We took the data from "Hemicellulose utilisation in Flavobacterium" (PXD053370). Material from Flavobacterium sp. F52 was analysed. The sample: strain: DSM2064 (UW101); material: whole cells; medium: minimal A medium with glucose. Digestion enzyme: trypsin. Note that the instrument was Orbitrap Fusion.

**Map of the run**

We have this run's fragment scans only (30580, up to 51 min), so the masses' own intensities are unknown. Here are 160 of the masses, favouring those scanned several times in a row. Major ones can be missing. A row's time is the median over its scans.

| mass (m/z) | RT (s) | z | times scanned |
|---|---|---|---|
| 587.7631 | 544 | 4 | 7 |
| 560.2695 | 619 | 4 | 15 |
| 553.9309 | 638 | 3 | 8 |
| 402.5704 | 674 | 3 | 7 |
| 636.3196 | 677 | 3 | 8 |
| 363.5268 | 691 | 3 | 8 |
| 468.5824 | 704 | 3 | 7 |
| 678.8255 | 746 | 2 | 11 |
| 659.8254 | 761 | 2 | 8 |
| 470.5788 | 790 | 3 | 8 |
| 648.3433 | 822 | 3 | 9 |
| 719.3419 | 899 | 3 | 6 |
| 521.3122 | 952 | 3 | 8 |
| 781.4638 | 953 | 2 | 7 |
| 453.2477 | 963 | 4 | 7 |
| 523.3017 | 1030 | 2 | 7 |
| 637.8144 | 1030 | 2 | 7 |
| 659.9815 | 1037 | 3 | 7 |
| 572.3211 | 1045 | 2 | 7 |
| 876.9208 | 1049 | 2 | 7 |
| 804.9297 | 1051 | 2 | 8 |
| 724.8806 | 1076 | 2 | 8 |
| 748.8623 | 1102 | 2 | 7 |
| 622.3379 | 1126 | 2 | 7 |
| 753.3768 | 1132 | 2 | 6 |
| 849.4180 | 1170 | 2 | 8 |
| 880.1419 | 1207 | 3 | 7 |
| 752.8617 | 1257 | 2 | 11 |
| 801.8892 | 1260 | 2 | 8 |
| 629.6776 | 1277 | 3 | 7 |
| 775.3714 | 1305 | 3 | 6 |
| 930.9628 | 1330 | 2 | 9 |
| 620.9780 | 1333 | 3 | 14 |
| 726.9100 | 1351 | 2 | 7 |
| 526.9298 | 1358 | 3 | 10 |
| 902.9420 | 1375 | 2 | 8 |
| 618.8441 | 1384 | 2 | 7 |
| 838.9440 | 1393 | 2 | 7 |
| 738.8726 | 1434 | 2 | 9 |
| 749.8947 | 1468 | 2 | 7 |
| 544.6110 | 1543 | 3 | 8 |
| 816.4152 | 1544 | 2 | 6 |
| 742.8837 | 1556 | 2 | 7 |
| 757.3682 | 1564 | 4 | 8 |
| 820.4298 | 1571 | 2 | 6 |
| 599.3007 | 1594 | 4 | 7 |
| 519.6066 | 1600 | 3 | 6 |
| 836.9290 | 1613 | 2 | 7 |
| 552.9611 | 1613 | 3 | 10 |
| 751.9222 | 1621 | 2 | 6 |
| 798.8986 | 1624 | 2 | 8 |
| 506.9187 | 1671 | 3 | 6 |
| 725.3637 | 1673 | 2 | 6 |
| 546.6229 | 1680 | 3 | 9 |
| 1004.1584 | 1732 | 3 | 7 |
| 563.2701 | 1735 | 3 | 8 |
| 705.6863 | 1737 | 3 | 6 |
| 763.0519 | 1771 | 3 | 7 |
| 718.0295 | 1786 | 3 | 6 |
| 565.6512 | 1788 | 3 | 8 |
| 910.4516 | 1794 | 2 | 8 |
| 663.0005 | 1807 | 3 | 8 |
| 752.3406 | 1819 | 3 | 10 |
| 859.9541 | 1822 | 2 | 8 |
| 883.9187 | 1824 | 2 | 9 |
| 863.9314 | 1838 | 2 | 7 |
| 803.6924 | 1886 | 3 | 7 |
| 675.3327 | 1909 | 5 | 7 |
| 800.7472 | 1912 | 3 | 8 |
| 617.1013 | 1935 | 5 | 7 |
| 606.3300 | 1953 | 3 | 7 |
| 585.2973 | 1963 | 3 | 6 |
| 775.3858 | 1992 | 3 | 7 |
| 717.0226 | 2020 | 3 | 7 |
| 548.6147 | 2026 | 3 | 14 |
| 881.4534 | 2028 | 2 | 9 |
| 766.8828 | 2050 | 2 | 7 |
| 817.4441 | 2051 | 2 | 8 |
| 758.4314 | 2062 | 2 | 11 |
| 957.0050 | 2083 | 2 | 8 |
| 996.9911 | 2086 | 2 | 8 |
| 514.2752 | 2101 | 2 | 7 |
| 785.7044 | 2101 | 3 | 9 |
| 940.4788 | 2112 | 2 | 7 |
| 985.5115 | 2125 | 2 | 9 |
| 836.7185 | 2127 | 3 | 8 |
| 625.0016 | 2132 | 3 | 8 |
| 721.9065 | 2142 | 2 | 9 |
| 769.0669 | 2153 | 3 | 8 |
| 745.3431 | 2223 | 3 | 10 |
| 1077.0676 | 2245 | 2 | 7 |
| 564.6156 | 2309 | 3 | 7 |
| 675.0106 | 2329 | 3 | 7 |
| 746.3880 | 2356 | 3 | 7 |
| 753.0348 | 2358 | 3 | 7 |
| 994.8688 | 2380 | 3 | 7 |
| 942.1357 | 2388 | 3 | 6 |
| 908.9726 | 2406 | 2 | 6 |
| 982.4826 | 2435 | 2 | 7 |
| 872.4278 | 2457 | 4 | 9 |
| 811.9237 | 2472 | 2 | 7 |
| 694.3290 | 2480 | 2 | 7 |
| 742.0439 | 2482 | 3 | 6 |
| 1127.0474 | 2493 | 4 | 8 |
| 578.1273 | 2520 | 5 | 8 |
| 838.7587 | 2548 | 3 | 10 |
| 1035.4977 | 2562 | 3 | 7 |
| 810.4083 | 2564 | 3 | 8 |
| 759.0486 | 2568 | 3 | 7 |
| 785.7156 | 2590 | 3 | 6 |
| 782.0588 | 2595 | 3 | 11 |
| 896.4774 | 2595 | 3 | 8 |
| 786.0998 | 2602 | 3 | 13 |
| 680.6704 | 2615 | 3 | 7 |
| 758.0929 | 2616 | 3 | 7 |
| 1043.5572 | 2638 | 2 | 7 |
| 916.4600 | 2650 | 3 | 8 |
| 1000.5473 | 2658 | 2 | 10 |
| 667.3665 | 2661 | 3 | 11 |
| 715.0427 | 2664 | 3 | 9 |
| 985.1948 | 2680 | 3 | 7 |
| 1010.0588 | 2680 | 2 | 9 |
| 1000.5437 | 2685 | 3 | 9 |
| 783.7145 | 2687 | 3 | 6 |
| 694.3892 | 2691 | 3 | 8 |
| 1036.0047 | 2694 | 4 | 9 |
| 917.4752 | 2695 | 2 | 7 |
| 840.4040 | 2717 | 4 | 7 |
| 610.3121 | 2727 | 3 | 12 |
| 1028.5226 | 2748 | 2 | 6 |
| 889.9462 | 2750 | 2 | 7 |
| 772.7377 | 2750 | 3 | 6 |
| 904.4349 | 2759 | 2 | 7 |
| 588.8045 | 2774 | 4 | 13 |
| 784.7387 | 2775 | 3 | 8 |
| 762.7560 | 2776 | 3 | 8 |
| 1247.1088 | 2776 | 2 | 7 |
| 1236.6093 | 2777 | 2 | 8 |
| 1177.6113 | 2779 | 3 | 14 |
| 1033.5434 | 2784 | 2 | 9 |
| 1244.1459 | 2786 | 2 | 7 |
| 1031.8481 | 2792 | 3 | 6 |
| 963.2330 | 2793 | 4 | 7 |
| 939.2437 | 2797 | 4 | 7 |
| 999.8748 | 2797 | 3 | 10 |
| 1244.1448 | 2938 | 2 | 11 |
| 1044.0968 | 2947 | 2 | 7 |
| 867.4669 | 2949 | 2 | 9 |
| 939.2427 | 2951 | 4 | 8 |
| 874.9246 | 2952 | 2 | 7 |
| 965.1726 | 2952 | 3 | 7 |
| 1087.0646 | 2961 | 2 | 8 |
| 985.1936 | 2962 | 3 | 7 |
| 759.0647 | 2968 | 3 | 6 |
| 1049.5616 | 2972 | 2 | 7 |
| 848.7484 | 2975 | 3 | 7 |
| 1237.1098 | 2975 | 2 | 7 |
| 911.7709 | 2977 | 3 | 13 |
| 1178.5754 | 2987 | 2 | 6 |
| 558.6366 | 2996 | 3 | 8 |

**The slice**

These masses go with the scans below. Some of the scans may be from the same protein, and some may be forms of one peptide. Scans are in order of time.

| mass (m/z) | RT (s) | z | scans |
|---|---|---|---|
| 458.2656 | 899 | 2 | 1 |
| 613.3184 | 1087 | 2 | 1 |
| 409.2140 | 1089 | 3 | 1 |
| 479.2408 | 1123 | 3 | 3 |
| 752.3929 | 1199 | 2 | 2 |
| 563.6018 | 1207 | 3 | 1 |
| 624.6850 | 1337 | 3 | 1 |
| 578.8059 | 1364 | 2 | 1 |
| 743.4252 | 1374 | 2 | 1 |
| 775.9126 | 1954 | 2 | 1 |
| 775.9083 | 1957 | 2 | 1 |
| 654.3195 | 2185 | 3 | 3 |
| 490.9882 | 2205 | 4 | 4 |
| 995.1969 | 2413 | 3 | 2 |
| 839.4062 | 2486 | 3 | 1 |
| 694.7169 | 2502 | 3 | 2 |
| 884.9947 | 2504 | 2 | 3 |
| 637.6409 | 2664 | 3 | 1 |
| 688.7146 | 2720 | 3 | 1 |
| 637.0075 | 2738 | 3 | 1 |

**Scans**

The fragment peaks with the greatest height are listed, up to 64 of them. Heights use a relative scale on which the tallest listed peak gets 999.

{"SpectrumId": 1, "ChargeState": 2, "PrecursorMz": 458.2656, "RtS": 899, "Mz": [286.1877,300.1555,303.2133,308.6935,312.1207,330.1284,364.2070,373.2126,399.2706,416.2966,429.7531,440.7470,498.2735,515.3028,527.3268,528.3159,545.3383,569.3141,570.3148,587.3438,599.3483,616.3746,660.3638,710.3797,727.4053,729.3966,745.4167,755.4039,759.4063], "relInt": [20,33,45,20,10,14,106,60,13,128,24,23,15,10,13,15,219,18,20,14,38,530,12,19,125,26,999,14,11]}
Candidate: GIEAEIKR
Confidence in the match: 99%
Other candidates: nothing close
Source protein: Dihydrolipoyllysine-residue succinyltransferase component of 2-oxoglutarate dehydrogenase complex (sucB, A0AAC9CZ59, Flavobacterium anhuiense)
Ions assigned: {"y6": 745.4167, "y5": 616.3746, "y4": 545.3383, "y3": 416.2966, "y6-H2O": 727.4053, "y6-H2O^2": 364.2070, "y6^2": 373.2126, "y2": 303.2133, "y5-NH3": 599.3483, "b3": 300.1555, "y7^2": 429.7531, "y2-NH3": 286.1877, "y5^2": 308.6935, "y4-NH3": 528.3159, "EAE internal": 330.1284, "y3-NH3": 399.2706, "y4-H2O": 527.3268, "EAE-H2O internal": 312.1207}

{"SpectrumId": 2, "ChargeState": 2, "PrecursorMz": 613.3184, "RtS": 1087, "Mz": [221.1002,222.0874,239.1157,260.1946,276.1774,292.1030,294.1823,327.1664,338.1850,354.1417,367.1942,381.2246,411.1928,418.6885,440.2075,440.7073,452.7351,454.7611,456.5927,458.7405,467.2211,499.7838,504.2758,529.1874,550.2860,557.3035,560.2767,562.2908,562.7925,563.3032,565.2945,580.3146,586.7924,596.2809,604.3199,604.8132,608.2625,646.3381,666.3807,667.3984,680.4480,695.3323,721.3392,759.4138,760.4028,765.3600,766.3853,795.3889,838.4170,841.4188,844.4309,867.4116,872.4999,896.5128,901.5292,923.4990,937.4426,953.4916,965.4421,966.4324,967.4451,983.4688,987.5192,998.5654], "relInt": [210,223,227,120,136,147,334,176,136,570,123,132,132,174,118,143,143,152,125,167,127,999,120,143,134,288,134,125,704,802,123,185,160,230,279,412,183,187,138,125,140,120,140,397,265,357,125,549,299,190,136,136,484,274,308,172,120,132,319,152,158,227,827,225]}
Candidate: THDILNTHFK
Confidence in the match: 99%
Other candidates: nothing close
Ions assigned: {"y8": 987.5192, "y9^2": 562.7925, "b3": 354.1417, "b7": 795.3889, "y7": 872.4999, "precursor-NH3^2": 604.8132, "y6": 759.4138, "y2": 294.1823, "precursor-H2O^2": 604.3199, "b2": 239.1157, "b2-H2O": 221.1002, "y5": 646.3381, "b5": 580.3146, "b4": 467.2211, "b5-H2O": 562.2908}

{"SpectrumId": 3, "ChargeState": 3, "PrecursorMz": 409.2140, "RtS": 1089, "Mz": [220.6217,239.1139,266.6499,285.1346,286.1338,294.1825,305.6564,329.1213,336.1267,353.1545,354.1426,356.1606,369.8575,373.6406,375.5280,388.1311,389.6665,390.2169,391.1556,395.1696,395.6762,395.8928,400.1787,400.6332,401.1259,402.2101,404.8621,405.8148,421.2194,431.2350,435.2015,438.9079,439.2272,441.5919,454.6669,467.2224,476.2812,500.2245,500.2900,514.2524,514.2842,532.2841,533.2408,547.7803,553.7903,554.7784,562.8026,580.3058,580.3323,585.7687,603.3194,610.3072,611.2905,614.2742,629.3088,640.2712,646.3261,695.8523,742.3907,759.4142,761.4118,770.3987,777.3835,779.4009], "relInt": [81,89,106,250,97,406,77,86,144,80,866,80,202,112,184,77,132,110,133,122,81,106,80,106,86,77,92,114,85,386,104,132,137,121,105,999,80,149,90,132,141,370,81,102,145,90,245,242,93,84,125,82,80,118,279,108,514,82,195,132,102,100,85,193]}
The same neutral mass as scan 2, in a different charge state and at about the same time. Recurring here: scan 2's b2, b3, b4, b5, y2, y5, y6 and y9^2.
Candidate: THDILNTHFK
Confidence in the match: 99%
Other candidates: nothing close
Ions assigned: {"b4": 467.2224, "b3": 354.1426, "y5": 646.3261, "y2": 294.1825, "y3": 431.2350, "y4": 532.2841, "y5-NH3": 629.3088, "HF internal": 285.1346, "y9^2": 562.8026, "b5": 580.3058, "y6-NH3": 742.3907, "NTHF internal": 500.2245, "y9-H2O^2": 553.7903, "b3-H2O": 336.1267, "y4-H2O": 514.2842, "a4": 439.2272, "y6": 759.4142, "y4^2": 266.6499, "b2": 239.1139, "b7-H2O": 777.3835, "NTH internal": 353.1545}

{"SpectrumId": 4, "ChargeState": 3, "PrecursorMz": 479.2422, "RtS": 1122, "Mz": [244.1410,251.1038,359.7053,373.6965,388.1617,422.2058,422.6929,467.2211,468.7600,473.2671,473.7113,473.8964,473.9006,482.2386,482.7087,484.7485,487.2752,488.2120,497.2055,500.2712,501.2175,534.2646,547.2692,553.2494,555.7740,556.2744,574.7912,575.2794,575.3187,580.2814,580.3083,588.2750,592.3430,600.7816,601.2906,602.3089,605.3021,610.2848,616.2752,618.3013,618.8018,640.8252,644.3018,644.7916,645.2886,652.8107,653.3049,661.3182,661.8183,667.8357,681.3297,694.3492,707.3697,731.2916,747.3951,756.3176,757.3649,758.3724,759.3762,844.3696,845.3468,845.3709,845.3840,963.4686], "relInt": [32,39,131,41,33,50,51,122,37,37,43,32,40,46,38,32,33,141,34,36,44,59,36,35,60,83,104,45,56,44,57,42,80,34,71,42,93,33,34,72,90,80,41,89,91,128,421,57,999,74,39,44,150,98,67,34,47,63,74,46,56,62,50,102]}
Candidate: ISREDQDNFALK
Confidence in the match: 99%
Other candidates: nothing close
Ions assigned: {"y11^2": 661.8183, "y11-NH3^2": 653.3049, "y6": 707.3697, "SRED internal": 488.2120, "y11-H2O^2": 652.8107, "y8-NH3^2": 467.2211, "y10^2+i": 618.8018, "y5": 592.3430, "y10^2": 618.3013, "b5": 601.2906, "y5-NH3": 575.3187, "b7^2": 422.6929, "b7": 844.3696, "b9^2": 553.2494, "SR internal": 244.1410}

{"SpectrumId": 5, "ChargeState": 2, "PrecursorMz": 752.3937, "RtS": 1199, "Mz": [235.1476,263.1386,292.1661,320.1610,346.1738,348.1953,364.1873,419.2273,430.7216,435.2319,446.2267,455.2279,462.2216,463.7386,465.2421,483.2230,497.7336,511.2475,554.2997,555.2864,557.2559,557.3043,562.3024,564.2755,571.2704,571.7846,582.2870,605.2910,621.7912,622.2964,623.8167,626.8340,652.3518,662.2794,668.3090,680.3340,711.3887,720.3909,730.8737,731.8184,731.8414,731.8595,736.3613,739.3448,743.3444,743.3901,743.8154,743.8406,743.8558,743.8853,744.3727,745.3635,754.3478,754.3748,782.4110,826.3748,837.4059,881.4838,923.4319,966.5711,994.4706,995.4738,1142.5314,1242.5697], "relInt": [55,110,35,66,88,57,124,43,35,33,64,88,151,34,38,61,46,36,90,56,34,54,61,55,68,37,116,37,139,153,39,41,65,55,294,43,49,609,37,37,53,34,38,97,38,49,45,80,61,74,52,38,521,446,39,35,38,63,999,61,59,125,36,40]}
Candidate: AESLRPQVLEM(ox)SK
Confidence in the match: 90%
Other candidates: nothing close
Ions assigned: {"precursor-CH4SO^2": 720.3909, "precursor-NH3^2": 743.8853, "y11^2": 652.3518, "b8": 881.4838, "b10^2": 562.3024, "b5": 557.3043, "precursor-H2O^2": 743.3901, "b7": 782.4110, "y8-H2O^2": 465.2421, "y5-H2O": 605.2910}
Looks chimeric with: YVTFAPSAPGHDSR [z=2] - b2 263.1386, b3 364.1873, b5 582.2870, y6 668.3090, y7 739.3448, y8 826.3748, b8 837.4059, y9 923.4319, y10 994.4706

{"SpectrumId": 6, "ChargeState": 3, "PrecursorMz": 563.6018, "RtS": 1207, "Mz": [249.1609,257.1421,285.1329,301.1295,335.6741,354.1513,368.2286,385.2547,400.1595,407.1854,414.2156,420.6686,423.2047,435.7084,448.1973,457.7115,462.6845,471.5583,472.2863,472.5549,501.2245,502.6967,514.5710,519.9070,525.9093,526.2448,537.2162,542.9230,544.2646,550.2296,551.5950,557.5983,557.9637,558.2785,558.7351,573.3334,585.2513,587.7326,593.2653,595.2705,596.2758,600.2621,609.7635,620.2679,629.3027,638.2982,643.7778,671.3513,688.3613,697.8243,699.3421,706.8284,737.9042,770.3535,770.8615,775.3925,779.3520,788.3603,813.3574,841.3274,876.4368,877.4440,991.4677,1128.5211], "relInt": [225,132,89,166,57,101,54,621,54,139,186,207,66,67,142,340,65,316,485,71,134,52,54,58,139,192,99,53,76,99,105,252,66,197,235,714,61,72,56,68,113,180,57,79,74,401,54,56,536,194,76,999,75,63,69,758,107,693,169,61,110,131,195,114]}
Candidate: IYHFHDTSDTSPLR
Confidence in the match: 99%
Other candidates: nothing close
Ions assigned: {"y12^2": 706.8284, "y7": 775.3925, "y5": 573.3334, "y13^2": 788.3603, "y3": 385.2547, "y6": 688.3613, "y4": 472.2863, "y11^2": 638.2982, "b7^2": 457.7115, "y12^3": 471.5583, "precursor-H2O^3": 557.5983, "b9^2": 558.7351, "a2": 249.1609, "y9": 991.4677, "y12-H2O^2": 697.8243, "y13^3+i": 526.2448, "b3": 414.2156, "b10-H2O^2": 600.2621, "b6": 813.3574, "YH internal": 301.1295, "YHF internal": 448.1973, "b6^2": 407.1854, "y13^3": 525.9093, "b8^2": 501.2245, "y10": 1128.5211, "y8": 876.4368, "y13-H2O^2": 779.3520, "HFHD internal": 537.2162, "HF internal": 285.1329, "y11-H2O^2": 629.3027, "YHFH internal": 585.2513, "y6-H2O^2": 335.6741, "y3-NH3": 368.2286, "FHD internal": 400.1595, "b11-H2O^2": 643.7778}

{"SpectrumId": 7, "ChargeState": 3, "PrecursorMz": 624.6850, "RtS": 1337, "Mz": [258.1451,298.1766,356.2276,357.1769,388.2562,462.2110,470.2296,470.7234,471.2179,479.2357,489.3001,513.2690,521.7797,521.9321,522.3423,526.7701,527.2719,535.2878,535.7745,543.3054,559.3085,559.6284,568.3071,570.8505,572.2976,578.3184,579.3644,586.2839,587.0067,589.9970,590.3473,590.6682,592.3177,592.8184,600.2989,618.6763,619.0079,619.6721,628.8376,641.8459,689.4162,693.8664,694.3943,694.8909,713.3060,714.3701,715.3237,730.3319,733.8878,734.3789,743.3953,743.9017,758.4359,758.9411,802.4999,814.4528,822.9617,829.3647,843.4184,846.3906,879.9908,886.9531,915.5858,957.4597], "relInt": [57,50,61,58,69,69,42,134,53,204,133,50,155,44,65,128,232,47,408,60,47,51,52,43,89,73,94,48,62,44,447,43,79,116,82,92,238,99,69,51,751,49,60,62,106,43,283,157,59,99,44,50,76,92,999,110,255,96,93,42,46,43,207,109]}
Candidate: NLEKDDNKIIVTTIQK
Confidence in the match: 90%
Other candidates: NIEKDDNKIIVTTIQK [5%]
I/L variants: identical fragment masses.
Source protein: Type I restriction enzyme endonuclease subunit (EH230_05065, A0A437U9N5, Flavobacterium columnare)
Ions assigned (top candidate): {"y7": 802.4999, "y6": 689.4162, "y5": 590.3473, "b9^2": 535.7745, "b6": 715.3237, "y14^2": 822.9617, "precursor-NH3^3": 619.0079, "y8": 915.5858, "b8^2": 479.2357, "b8-NH3^2": 470.7234, "y4": 489.3001, "b9-H2O^2": 526.7701, "y14-NH3^2": 814.4528, "b8": 957.4597, "b13-NH3^2": 734.3789, "b7": 829.3647, "y10^2": 579.3644, "precursor-H2O^3": 618.6763, "y13^2+i": 758.9411, "a5": 572.2976, "b5": 600.2989, "b10^2": 592.3177, "y13^2": 758.4359, "y3": 388.2562, "y9^2": 522.3423, "y12^2+i": 694.8909, "NKI internal": 356.2276, "y12^2": 694.3943, "b13-H2O^2": 733.8878, "b3": 357.1769, "y2-NH3": 258.1451, "b11^2": 641.8459, "y10-NH3^2": 570.8505, "b8-H2O^2": 470.2296}

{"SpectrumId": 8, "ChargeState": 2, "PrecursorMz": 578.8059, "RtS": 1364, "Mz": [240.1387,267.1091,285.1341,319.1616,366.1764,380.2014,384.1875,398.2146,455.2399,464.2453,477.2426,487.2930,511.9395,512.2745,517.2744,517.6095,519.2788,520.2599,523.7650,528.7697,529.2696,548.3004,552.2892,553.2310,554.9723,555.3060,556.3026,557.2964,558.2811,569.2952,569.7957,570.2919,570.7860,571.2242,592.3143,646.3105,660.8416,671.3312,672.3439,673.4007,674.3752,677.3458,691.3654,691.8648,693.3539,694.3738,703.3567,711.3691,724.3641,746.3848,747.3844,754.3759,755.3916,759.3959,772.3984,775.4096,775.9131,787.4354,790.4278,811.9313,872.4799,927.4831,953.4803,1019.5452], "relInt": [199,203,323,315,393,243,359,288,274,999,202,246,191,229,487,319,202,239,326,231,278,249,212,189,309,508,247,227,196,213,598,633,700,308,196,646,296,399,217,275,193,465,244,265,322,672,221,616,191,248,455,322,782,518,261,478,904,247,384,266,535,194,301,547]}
Candidate: HFLLSASPER
Confidence in the match: 90%
Other candidates: nothing close
Ions assigned: {"y6": 646.3105, "precursor-NH3^2": 570.2919, "precursor-H2O^2": 569.7957, "y9": 1019.5452, "y8": 872.4799, "y7": 759.3959, "y3-NH3": 384.1875, "b2": 285.1341, "b3": 398.2146, "y7^2": 380.2014}

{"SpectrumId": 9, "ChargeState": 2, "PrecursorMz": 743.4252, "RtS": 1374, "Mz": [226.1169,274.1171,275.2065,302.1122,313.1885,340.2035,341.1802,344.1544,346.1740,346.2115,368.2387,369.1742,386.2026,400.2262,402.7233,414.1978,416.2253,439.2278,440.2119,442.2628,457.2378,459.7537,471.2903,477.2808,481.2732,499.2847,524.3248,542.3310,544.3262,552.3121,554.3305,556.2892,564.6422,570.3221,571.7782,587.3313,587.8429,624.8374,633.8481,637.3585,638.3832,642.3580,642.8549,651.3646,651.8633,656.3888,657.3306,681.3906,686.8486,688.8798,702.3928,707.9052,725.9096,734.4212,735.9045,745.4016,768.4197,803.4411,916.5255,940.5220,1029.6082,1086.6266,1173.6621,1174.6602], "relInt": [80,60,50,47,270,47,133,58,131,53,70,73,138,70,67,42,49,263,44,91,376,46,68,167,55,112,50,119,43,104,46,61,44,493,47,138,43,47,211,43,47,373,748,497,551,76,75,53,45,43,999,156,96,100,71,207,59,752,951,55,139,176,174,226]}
Candidate: AIQSGIITPQAMKK
Confidence in the match: 99%
Other candidates: nothing close
Ions assigned: {"y6": 702.3928, "y8": 916.5255, "y7": 803.4411, "y12-NH3^2": 642.8549, "y12^2+i": 651.8633, "y12^2": 651.3646, "b6": 570.3221, "b5": 457.2378, "y12-H2O^2": 642.3580, "b3": 313.1885, "b5-H2O": 439.2278, "y11+i": 1174.6602, "y10": 1086.6266, "y11": 1173.6621, "y4": 477.2808, "y13^2": 707.9052, "y9": 1029.6082, "IQSG internal": 386.2026, "y11^2": 587.3313, "a6": 542.3310, "b6-H2O": 552.3121, "precursor-H2O^2": 734.4212, "PQ internal": 226.1169, "PQAMK internal": 556.2892, "y2": 275.2065, "b5-NH3": 440.2119}

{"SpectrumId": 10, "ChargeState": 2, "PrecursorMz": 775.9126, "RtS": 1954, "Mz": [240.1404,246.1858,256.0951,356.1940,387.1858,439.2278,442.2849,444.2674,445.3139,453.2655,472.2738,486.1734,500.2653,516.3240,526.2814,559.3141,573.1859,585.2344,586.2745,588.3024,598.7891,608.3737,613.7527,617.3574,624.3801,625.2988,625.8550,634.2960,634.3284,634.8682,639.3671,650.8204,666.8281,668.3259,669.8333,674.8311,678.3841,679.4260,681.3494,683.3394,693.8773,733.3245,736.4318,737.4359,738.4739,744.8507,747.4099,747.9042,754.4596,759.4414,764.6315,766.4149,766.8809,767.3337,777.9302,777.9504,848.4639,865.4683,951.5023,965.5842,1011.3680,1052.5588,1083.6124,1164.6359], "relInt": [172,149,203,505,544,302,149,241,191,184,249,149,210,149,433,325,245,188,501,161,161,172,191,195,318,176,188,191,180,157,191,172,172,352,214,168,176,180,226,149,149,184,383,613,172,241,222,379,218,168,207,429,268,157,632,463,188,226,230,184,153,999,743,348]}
Candidate: GSEIIWEGAYLGKK
Confidence in the match: 99%
Other candidates: nothing close
Ions assigned: {"b4": 387.1858, "y9^2": 526.2814, "y7": 736.4318, "y10": 1164.6359, "a5": 472.2738, "y8": 865.4683, "y13^2": 747.4099, "b5": 500.2653, "b3-H2O": 256.0951, "y4": 445.3139, "y11^2": 639.3671, "y8-NH3": 848.4639, "y6": 679.4260, "y5": 608.3737}

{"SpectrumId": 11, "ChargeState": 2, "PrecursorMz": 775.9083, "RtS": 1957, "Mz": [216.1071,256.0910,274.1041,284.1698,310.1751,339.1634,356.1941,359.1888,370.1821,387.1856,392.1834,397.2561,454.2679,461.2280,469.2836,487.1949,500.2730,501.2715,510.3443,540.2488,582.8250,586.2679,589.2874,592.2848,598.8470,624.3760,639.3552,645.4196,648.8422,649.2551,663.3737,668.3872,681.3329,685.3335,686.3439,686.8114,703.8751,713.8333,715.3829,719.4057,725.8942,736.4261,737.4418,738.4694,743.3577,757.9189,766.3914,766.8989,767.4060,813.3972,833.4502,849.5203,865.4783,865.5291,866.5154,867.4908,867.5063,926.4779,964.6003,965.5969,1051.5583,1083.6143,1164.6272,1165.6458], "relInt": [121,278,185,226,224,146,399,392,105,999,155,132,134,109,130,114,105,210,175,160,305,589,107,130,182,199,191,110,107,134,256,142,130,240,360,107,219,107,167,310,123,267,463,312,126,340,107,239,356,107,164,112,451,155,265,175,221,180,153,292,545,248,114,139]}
The same precursor as scan 10 and at about the same time. The peaks in common include scan 10's b4, b5, y7, y8, y10 and y11^2.
Candidate: GSEIIWEGAYLGKK
Confidence in the match: 90%
Other candidates: nothing close
Ions assigned: {"b4": 387.1856, "y9": 1051.5583, "y8": 865.4783, "a4": 359.1888, "b6": 686.3439, "precursor-NH3^2": 767.4060, "y7-NH3": 719.4057, "y10^2": 582.8250, "b3-H2O": 256.0910, "y7": 736.4261, "precursor-H2O^2": 766.8989, "y12^2": 703.8751, "y11^2": 639.3552, "b3": 274.1041, "y10": 1164.6272, "b5": 500.2730}

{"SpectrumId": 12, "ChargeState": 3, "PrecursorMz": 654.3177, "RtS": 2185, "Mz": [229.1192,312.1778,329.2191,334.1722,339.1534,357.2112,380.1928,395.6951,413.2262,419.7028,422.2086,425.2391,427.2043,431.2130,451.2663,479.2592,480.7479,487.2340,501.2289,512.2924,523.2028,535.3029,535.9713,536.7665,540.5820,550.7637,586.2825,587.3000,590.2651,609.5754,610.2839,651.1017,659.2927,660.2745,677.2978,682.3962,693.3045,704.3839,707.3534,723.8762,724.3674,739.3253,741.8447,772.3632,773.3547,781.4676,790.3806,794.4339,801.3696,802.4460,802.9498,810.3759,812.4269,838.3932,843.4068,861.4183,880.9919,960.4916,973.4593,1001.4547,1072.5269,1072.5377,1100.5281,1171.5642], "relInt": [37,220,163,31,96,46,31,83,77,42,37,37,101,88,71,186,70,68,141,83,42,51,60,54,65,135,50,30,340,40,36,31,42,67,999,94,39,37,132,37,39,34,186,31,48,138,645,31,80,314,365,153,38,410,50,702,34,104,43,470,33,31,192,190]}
Candidate: VEIHPMMYVALSYDHR
Confidence in the match: 99%
Other candidates: nothing close
Source protein: Dihydrolipoyllysine-residue succinyltransferase component of 2-oxoglutarate dehydrogenase complex (sucB, A0AAC9CZ59, Flavobacterium anhuiense)
Ions assigned: {"y5": 677.2978, "y7": 861.4183, "y6": 790.3806, "b8": 1001.4547, "b7": 838.3932, "y4": 590.2651, "y2": 312.1778, "b9": 1100.5281, "b10": 1171.5642, "b4": 479.2592, "y12^2": 741.8447, "y13^2": 810.3759, "b8^2": 501.2289, "b9^2": 550.7637, "b6": 707.3534, "y8": 960.4916, "y3": 427.2043, "y5^2": 339.1534, "y7^2": 431.2130, "y6^2": 395.6951, "y13-H2O^2": 801.3696, "a4": 451.2663, "y8^2": 480.7479, "y5-NH3": 660.2745, "y13^3": 540.5820, "y7-H2O": 843.4068, "b10^2": 586.2825, "y6-NH3": 773.3547, "a8": 973.4593, "PMMY internal": 523.2028, "y5-H2O": 659.2927, "b7^2": 419.7028, "PMMYVA internal": 693.3045, "y7-H2O^2": 422.2086, "b2": 229.1192, "a9": 1072.5269, "EIH internal": 380.1928, "y6-H2O": 772.3632}

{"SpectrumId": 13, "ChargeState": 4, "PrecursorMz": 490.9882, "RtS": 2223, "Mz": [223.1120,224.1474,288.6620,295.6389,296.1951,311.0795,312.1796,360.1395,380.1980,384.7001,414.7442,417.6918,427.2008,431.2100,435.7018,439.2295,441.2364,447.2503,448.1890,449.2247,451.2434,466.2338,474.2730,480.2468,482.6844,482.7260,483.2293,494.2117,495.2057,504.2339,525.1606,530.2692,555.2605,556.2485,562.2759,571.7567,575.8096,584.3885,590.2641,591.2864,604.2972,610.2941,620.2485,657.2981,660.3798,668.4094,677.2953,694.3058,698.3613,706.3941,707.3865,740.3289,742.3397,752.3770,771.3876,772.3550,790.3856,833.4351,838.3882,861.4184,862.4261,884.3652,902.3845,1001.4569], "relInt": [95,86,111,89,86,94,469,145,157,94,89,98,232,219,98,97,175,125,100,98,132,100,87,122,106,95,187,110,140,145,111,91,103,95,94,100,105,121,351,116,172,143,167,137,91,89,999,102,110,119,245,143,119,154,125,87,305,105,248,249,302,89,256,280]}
Same neutral mass as scan 12, in a different charge state. Recurring here: scan 12's b8, y2, y3, y4, y5, y6, y7 and y7^2.
Candidate: VEIHPMMYVALSYDHR
Confidence in the match: 99%
Other candidates: nothing close
Source protein: Dihydrolipoyllysine-residue succinyltransferase component of 2-oxoglutarate dehydrogenase complex (sucB, A0AAC9CZ59, Flavobacterium anhuiense)
Ions assigned: {"y5": 677.2953, "y2": 312.1796, "y4": 590.2641, "y6": 790.3856, "b8": 1001.4569, "y7": 861.4184, "b7": 838.3882, "y3": 427.2008, "y7^2": 431.2100, "PMM internal": 360.1395, "b5^2": 288.6620, "y9^2": 562.2759, "y4^2": 295.6389, "y6-H2O": 772.3550}

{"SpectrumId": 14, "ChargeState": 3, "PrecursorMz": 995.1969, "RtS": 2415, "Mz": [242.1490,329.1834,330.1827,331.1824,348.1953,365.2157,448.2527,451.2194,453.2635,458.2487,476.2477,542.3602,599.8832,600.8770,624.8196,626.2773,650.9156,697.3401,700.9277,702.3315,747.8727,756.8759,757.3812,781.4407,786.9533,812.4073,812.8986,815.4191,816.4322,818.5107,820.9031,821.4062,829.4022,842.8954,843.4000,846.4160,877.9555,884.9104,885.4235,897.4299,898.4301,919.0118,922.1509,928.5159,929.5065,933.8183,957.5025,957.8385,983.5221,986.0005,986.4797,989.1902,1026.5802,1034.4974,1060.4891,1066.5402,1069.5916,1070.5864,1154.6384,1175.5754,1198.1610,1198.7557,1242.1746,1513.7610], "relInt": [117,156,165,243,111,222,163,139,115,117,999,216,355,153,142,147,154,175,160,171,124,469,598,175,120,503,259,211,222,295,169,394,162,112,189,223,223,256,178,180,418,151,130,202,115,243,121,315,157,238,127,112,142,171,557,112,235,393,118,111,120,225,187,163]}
Candidate: none found

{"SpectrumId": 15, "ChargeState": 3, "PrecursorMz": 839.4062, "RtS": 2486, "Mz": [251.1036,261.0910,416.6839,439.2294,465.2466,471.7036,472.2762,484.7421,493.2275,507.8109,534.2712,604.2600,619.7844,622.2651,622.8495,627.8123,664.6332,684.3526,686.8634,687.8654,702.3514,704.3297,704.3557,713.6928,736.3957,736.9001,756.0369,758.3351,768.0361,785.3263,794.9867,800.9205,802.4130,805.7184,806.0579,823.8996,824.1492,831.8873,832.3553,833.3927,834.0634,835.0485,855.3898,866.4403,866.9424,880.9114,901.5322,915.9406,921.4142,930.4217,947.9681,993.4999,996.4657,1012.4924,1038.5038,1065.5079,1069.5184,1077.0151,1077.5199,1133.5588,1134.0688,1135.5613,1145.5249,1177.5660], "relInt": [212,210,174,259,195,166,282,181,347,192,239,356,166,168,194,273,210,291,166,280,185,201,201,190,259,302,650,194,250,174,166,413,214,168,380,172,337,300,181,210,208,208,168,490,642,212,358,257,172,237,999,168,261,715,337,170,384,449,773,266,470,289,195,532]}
Candidate: YSLEEYMEVENDLLTSKPVEK
Confidence in the match: 99%
Other candidates: nothing close
Ions assigned: {"y16^2": 947.9681, "y18^2+i": 1077.5199, "y17^2": 1012.4924, "y19^3": 756.0369, "y15^2+i": 866.9424, "y15^2": 866.4403, "y19^2+i": 1134.0688, "y18^2": 1077.0151, "y14^2": 800.9205, "y8": 901.5322, "b5-H2O": 604.2600, "b4": 493.2275, "y13^2+i": 736.9001, "y4": 472.2762, "y19^2": 1133.5588, "y13^2": 736.3957, "b2": 251.1036, "precursor-H2O^3": 833.3927, "y9^2": 507.8109, "b6": 785.3263, "b5": 622.2651, "y12^2": 686.8634}

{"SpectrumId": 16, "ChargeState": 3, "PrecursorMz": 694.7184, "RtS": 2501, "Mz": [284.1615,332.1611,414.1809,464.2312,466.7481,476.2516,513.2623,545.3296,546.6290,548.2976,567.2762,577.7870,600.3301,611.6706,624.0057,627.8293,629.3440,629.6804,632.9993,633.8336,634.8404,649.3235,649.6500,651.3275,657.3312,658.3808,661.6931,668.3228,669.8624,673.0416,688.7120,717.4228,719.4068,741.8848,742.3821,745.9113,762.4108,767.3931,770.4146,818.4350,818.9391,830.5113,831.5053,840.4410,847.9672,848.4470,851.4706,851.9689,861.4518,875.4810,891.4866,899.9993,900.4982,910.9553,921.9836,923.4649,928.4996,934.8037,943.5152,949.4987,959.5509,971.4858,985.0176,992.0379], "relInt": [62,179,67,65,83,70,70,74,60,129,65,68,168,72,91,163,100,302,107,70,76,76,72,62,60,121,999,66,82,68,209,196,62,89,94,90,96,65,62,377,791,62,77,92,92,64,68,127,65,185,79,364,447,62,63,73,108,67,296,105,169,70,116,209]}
Candidate: VPSPGESIKEVEIATWLVK
Confidence in the match: 99%
Other candidates: nothing close
Source protein: Dihydrolipoyllysine-residue succinyltransferase component of 2-oxoglutarate dehydrogenase complex (sucB, A0AAC9CZ59, Flavobacterium anhuiense)
Ions assigned: {"y18^3": 661.6931, "y16^2+i": 900.4982, "y16^2": 899.9993, "y17^2": 943.5152, "precursor-H2O^3": 688.7120, "y18^2": 992.0379, "y6": 717.4228, "y8": 959.5509, "y15^2+i": 851.9689, "y11^2": 658.3808, "y17^3": 629.3440, "y16-NH3^2": 891.4866, "y15^2": 851.4706, "b6": 567.2762, "b8": 767.3931, "b3": 284.1615, "y7": 830.5113}

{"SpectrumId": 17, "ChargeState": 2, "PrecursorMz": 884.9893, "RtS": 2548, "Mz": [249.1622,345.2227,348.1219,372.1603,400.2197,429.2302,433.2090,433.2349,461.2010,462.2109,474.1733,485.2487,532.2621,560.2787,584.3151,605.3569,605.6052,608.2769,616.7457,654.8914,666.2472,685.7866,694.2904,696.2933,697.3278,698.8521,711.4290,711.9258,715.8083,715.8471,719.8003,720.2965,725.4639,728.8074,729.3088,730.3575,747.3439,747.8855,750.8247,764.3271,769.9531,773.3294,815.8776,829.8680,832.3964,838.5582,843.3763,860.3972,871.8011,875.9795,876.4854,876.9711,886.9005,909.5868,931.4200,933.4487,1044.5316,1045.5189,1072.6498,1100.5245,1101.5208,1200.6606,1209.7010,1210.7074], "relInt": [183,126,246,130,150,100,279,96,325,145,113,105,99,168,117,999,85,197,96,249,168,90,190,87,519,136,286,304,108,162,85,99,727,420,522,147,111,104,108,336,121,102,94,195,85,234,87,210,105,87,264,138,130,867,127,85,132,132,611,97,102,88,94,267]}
Candidate: MTDIVHYALPLGILGR
Confidence in the match: 99%
Other candidates: nothing close
Source protein: Ligand-binding SRPBCC domain-containing protein (BB050_02443, A0AAC9D0U4, Flavobacterium anhuiense)
Ions assigned: {"y11^2": 605.3569, "y9": 909.5868, "y7": 725.4639, "y10": 1072.6498, "b6": 697.3278, "b4": 461.2010, "y13^2+i": 711.9258, "y13^2": 711.4290, "a4": 433.2090, "precursor-NH3^2": 876.4854, "y12^2": 654.8914, "b3": 348.1219, "y8": 838.5582, "b7": 860.3972, "b5": 560.2787, "b9": 1044.5316, "b8": 931.4200, "y3": 345.2227, "HYAL internal": 485.2487, "TDIV internal": 429.2302, "y11": 1209.7010, "precursor-H2O^2": 875.9795, "a7": 832.3964}

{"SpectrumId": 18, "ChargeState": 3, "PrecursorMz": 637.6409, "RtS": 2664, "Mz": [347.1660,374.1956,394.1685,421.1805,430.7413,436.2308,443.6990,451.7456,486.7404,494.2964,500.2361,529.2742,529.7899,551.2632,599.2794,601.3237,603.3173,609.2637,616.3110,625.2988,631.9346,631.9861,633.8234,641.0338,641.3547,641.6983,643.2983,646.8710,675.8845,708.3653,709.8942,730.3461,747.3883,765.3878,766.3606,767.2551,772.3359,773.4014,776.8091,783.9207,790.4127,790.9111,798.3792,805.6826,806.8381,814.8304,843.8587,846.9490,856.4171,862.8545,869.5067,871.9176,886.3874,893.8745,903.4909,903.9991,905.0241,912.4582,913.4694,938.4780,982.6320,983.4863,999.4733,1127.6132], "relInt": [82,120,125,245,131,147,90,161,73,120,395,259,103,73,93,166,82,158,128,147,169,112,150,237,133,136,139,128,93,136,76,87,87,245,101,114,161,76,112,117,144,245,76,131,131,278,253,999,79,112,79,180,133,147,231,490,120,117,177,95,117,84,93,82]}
Candidate: NDKDAVENIFSEIFNR
Confidence in the match: 90%
Other candidates: nothing close
Ions assigned: {"b9^2": 500.2361, "y6": 765.3878, "b7": 772.3359, "y3": 436.2308, "b6-H2O": 625.2988, "b6": 643.2983, "b8": 886.3874, "y6-H2O^2": 374.1956, "y7": 912.4582, "b9": 999.4733, "b8^2": 443.6990, "y6-H2O": 747.3883}

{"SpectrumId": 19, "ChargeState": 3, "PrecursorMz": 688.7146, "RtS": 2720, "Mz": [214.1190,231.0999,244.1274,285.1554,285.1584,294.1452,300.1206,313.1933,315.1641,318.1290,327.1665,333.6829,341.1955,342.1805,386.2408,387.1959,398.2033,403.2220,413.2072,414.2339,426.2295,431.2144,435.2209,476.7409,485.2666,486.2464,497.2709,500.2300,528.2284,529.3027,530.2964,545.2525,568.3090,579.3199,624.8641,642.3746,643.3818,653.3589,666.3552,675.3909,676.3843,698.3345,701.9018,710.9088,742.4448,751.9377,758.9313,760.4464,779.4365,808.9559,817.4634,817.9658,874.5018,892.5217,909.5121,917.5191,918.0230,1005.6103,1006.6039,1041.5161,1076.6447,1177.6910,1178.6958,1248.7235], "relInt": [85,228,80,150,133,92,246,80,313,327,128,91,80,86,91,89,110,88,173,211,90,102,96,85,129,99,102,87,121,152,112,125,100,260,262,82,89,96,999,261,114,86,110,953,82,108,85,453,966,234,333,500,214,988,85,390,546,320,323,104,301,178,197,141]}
Candidate: TESLNVATATAIILSEFKR
Confidence in the match: 99%
Other candidates: nothing close
Source protein: 23S rRNA (Guanosine-2'-O-)-methyltransferase RlmB (rlmB, A0AAC9D056, Flavobacterium anhuiense)
Ions assigned: {"y5": 666.3552, "y7": 892.5217, "y6": 779.4365, "y13^2": 710.9088, "y17^2+i": 918.0230, "y15^2+i": 817.9658, "y14^2": 760.4464, "y17^2": 917.5191, "y15^2": 817.4634, "b3": 318.1290, "y8": 1005.6103, "SLN internal": 315.1641, "y9": 1076.6447, "y11^2": 624.8641, "y12^2": 675.3909, "y4": 579.3199, "b3-H2O": 300.1206, "y15-NH3^2": 808.9559, "b2": 231.0999, "y7-H2O": 874.5018, "SLNV internal": 414.2339, "y10+i": 1178.6958, "y10": 1177.6910, "b4-H2O": 413.2072, "NVA internal": 285.1554, "y11": 1248.7235, "b5": 545.2525, "b5-NH3": 528.2284, "y13-H2O^2": 701.9018, "y14-NH3^2": 751.9377, "b11-H2O": 1041.5161, "b4": 431.2144, "y5^2": 333.6829, "b7-NH3": 698.3345, "NV internal": 214.1190, "ATA internal": 244.1274}

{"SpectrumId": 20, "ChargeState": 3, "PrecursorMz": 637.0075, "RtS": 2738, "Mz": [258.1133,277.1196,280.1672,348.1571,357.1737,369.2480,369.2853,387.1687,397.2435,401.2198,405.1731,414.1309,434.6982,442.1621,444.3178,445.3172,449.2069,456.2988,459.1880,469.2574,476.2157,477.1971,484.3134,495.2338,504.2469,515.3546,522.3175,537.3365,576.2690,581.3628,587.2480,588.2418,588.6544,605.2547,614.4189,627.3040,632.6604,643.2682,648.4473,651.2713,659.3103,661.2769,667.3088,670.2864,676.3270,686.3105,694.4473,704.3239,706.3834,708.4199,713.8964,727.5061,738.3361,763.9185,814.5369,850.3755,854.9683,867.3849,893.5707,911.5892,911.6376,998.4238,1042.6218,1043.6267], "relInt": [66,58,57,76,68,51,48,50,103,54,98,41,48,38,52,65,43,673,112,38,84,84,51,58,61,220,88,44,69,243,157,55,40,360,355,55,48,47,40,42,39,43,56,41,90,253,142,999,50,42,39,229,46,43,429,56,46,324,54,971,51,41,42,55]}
Candidate: EAFEQVYMPSLVALIAK
Confidence in the match: 99%
Other candidates: nothing close
Ions assigned: {"b6": 704.3239, "y9": 911.5892, "y9^2": 456.2988, "y8": 814.5369, "b5": 605.2547, "y6": 614.4189, "b7": 867.3849, "b6-H2O": 686.3105, "PSLVAL internal": 581.3628, "y7": 727.5061, "y5": 515.3546, "b5-H2O": 587.2480, "b4-H2O": 459.1880, "PSLV internal": 397.2435, "FEQ internal": 405.1731, "a6": 676.3270, "b4": 477.1971, "AFEQ internal": 476.2157, "b3": 348.1571, "EQV internal": 357.1737, "FEQV internal": 504.2469, "FE internal": 277.1196, "y9-H2O": 893.5707, "y4": 444.3178, "ALIA internal": 369.2480, "y15^2": 854.9683, "y10": 1042.6218, "b8": 998.4238}

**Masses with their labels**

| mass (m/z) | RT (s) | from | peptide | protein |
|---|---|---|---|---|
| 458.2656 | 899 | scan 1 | GIEAEIKR | sucB |
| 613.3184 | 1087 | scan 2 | THDILNTHFK | - |
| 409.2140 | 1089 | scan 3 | THDILNTHFK | - |
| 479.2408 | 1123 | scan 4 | ISREDQDNFALK | - |
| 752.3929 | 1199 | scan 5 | AESLRPQVLEM(ox)SK | - |
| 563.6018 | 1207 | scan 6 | IYHFHDTSDTSPLR | - |
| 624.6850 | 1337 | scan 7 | NLEKDDNKIIVTTIQK | Type I restriction enzyme endonuclease subunit (A0A437U9N5) |
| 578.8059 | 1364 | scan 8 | HFLLSASPER | - |
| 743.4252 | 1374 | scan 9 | AIQSGIITPQAMKK | - |
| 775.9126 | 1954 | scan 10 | GSEIIWEGAYLGKK | - |
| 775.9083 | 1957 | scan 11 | GSEIIWEGAYLGKK | - |
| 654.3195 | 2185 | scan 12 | VEIHPMMYVALSYDHR | sucB |
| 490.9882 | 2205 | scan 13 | VEIHPMMYVALSYDHR | sucB |
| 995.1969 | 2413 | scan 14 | no label | - |
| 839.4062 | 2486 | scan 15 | YSLEEYMEVENDLLTSKPVEK | - |
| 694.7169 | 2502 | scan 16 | VPSPGESIKEVEIATWLVK | sucB |
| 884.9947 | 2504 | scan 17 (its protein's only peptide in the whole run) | MTDIVHYALPLGILGR | Ligand-binding SRPBCC domain-containing protein (A0AAC9D0U4) (rests on one peptide) |
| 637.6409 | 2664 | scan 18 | NDKDAVENIFSEIFNR | - |
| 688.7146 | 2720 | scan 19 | TESLNVATATAIILSEFKR | rlmB |
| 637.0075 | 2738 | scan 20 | EAFEQVYMPSLVALIAK | - |

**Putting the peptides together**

- Scans 1, 12, 13 and 16: 3 peptides of Dihydrolipoyllysine-residue succinyltransferase component of 2-oxoglutarate dehydrogenase complex (sucB, A0AAC9CZ59, Flavobacterium anhuiense). These scans cover residues 20-38, 310-317 and 378-393 of its 429 residues.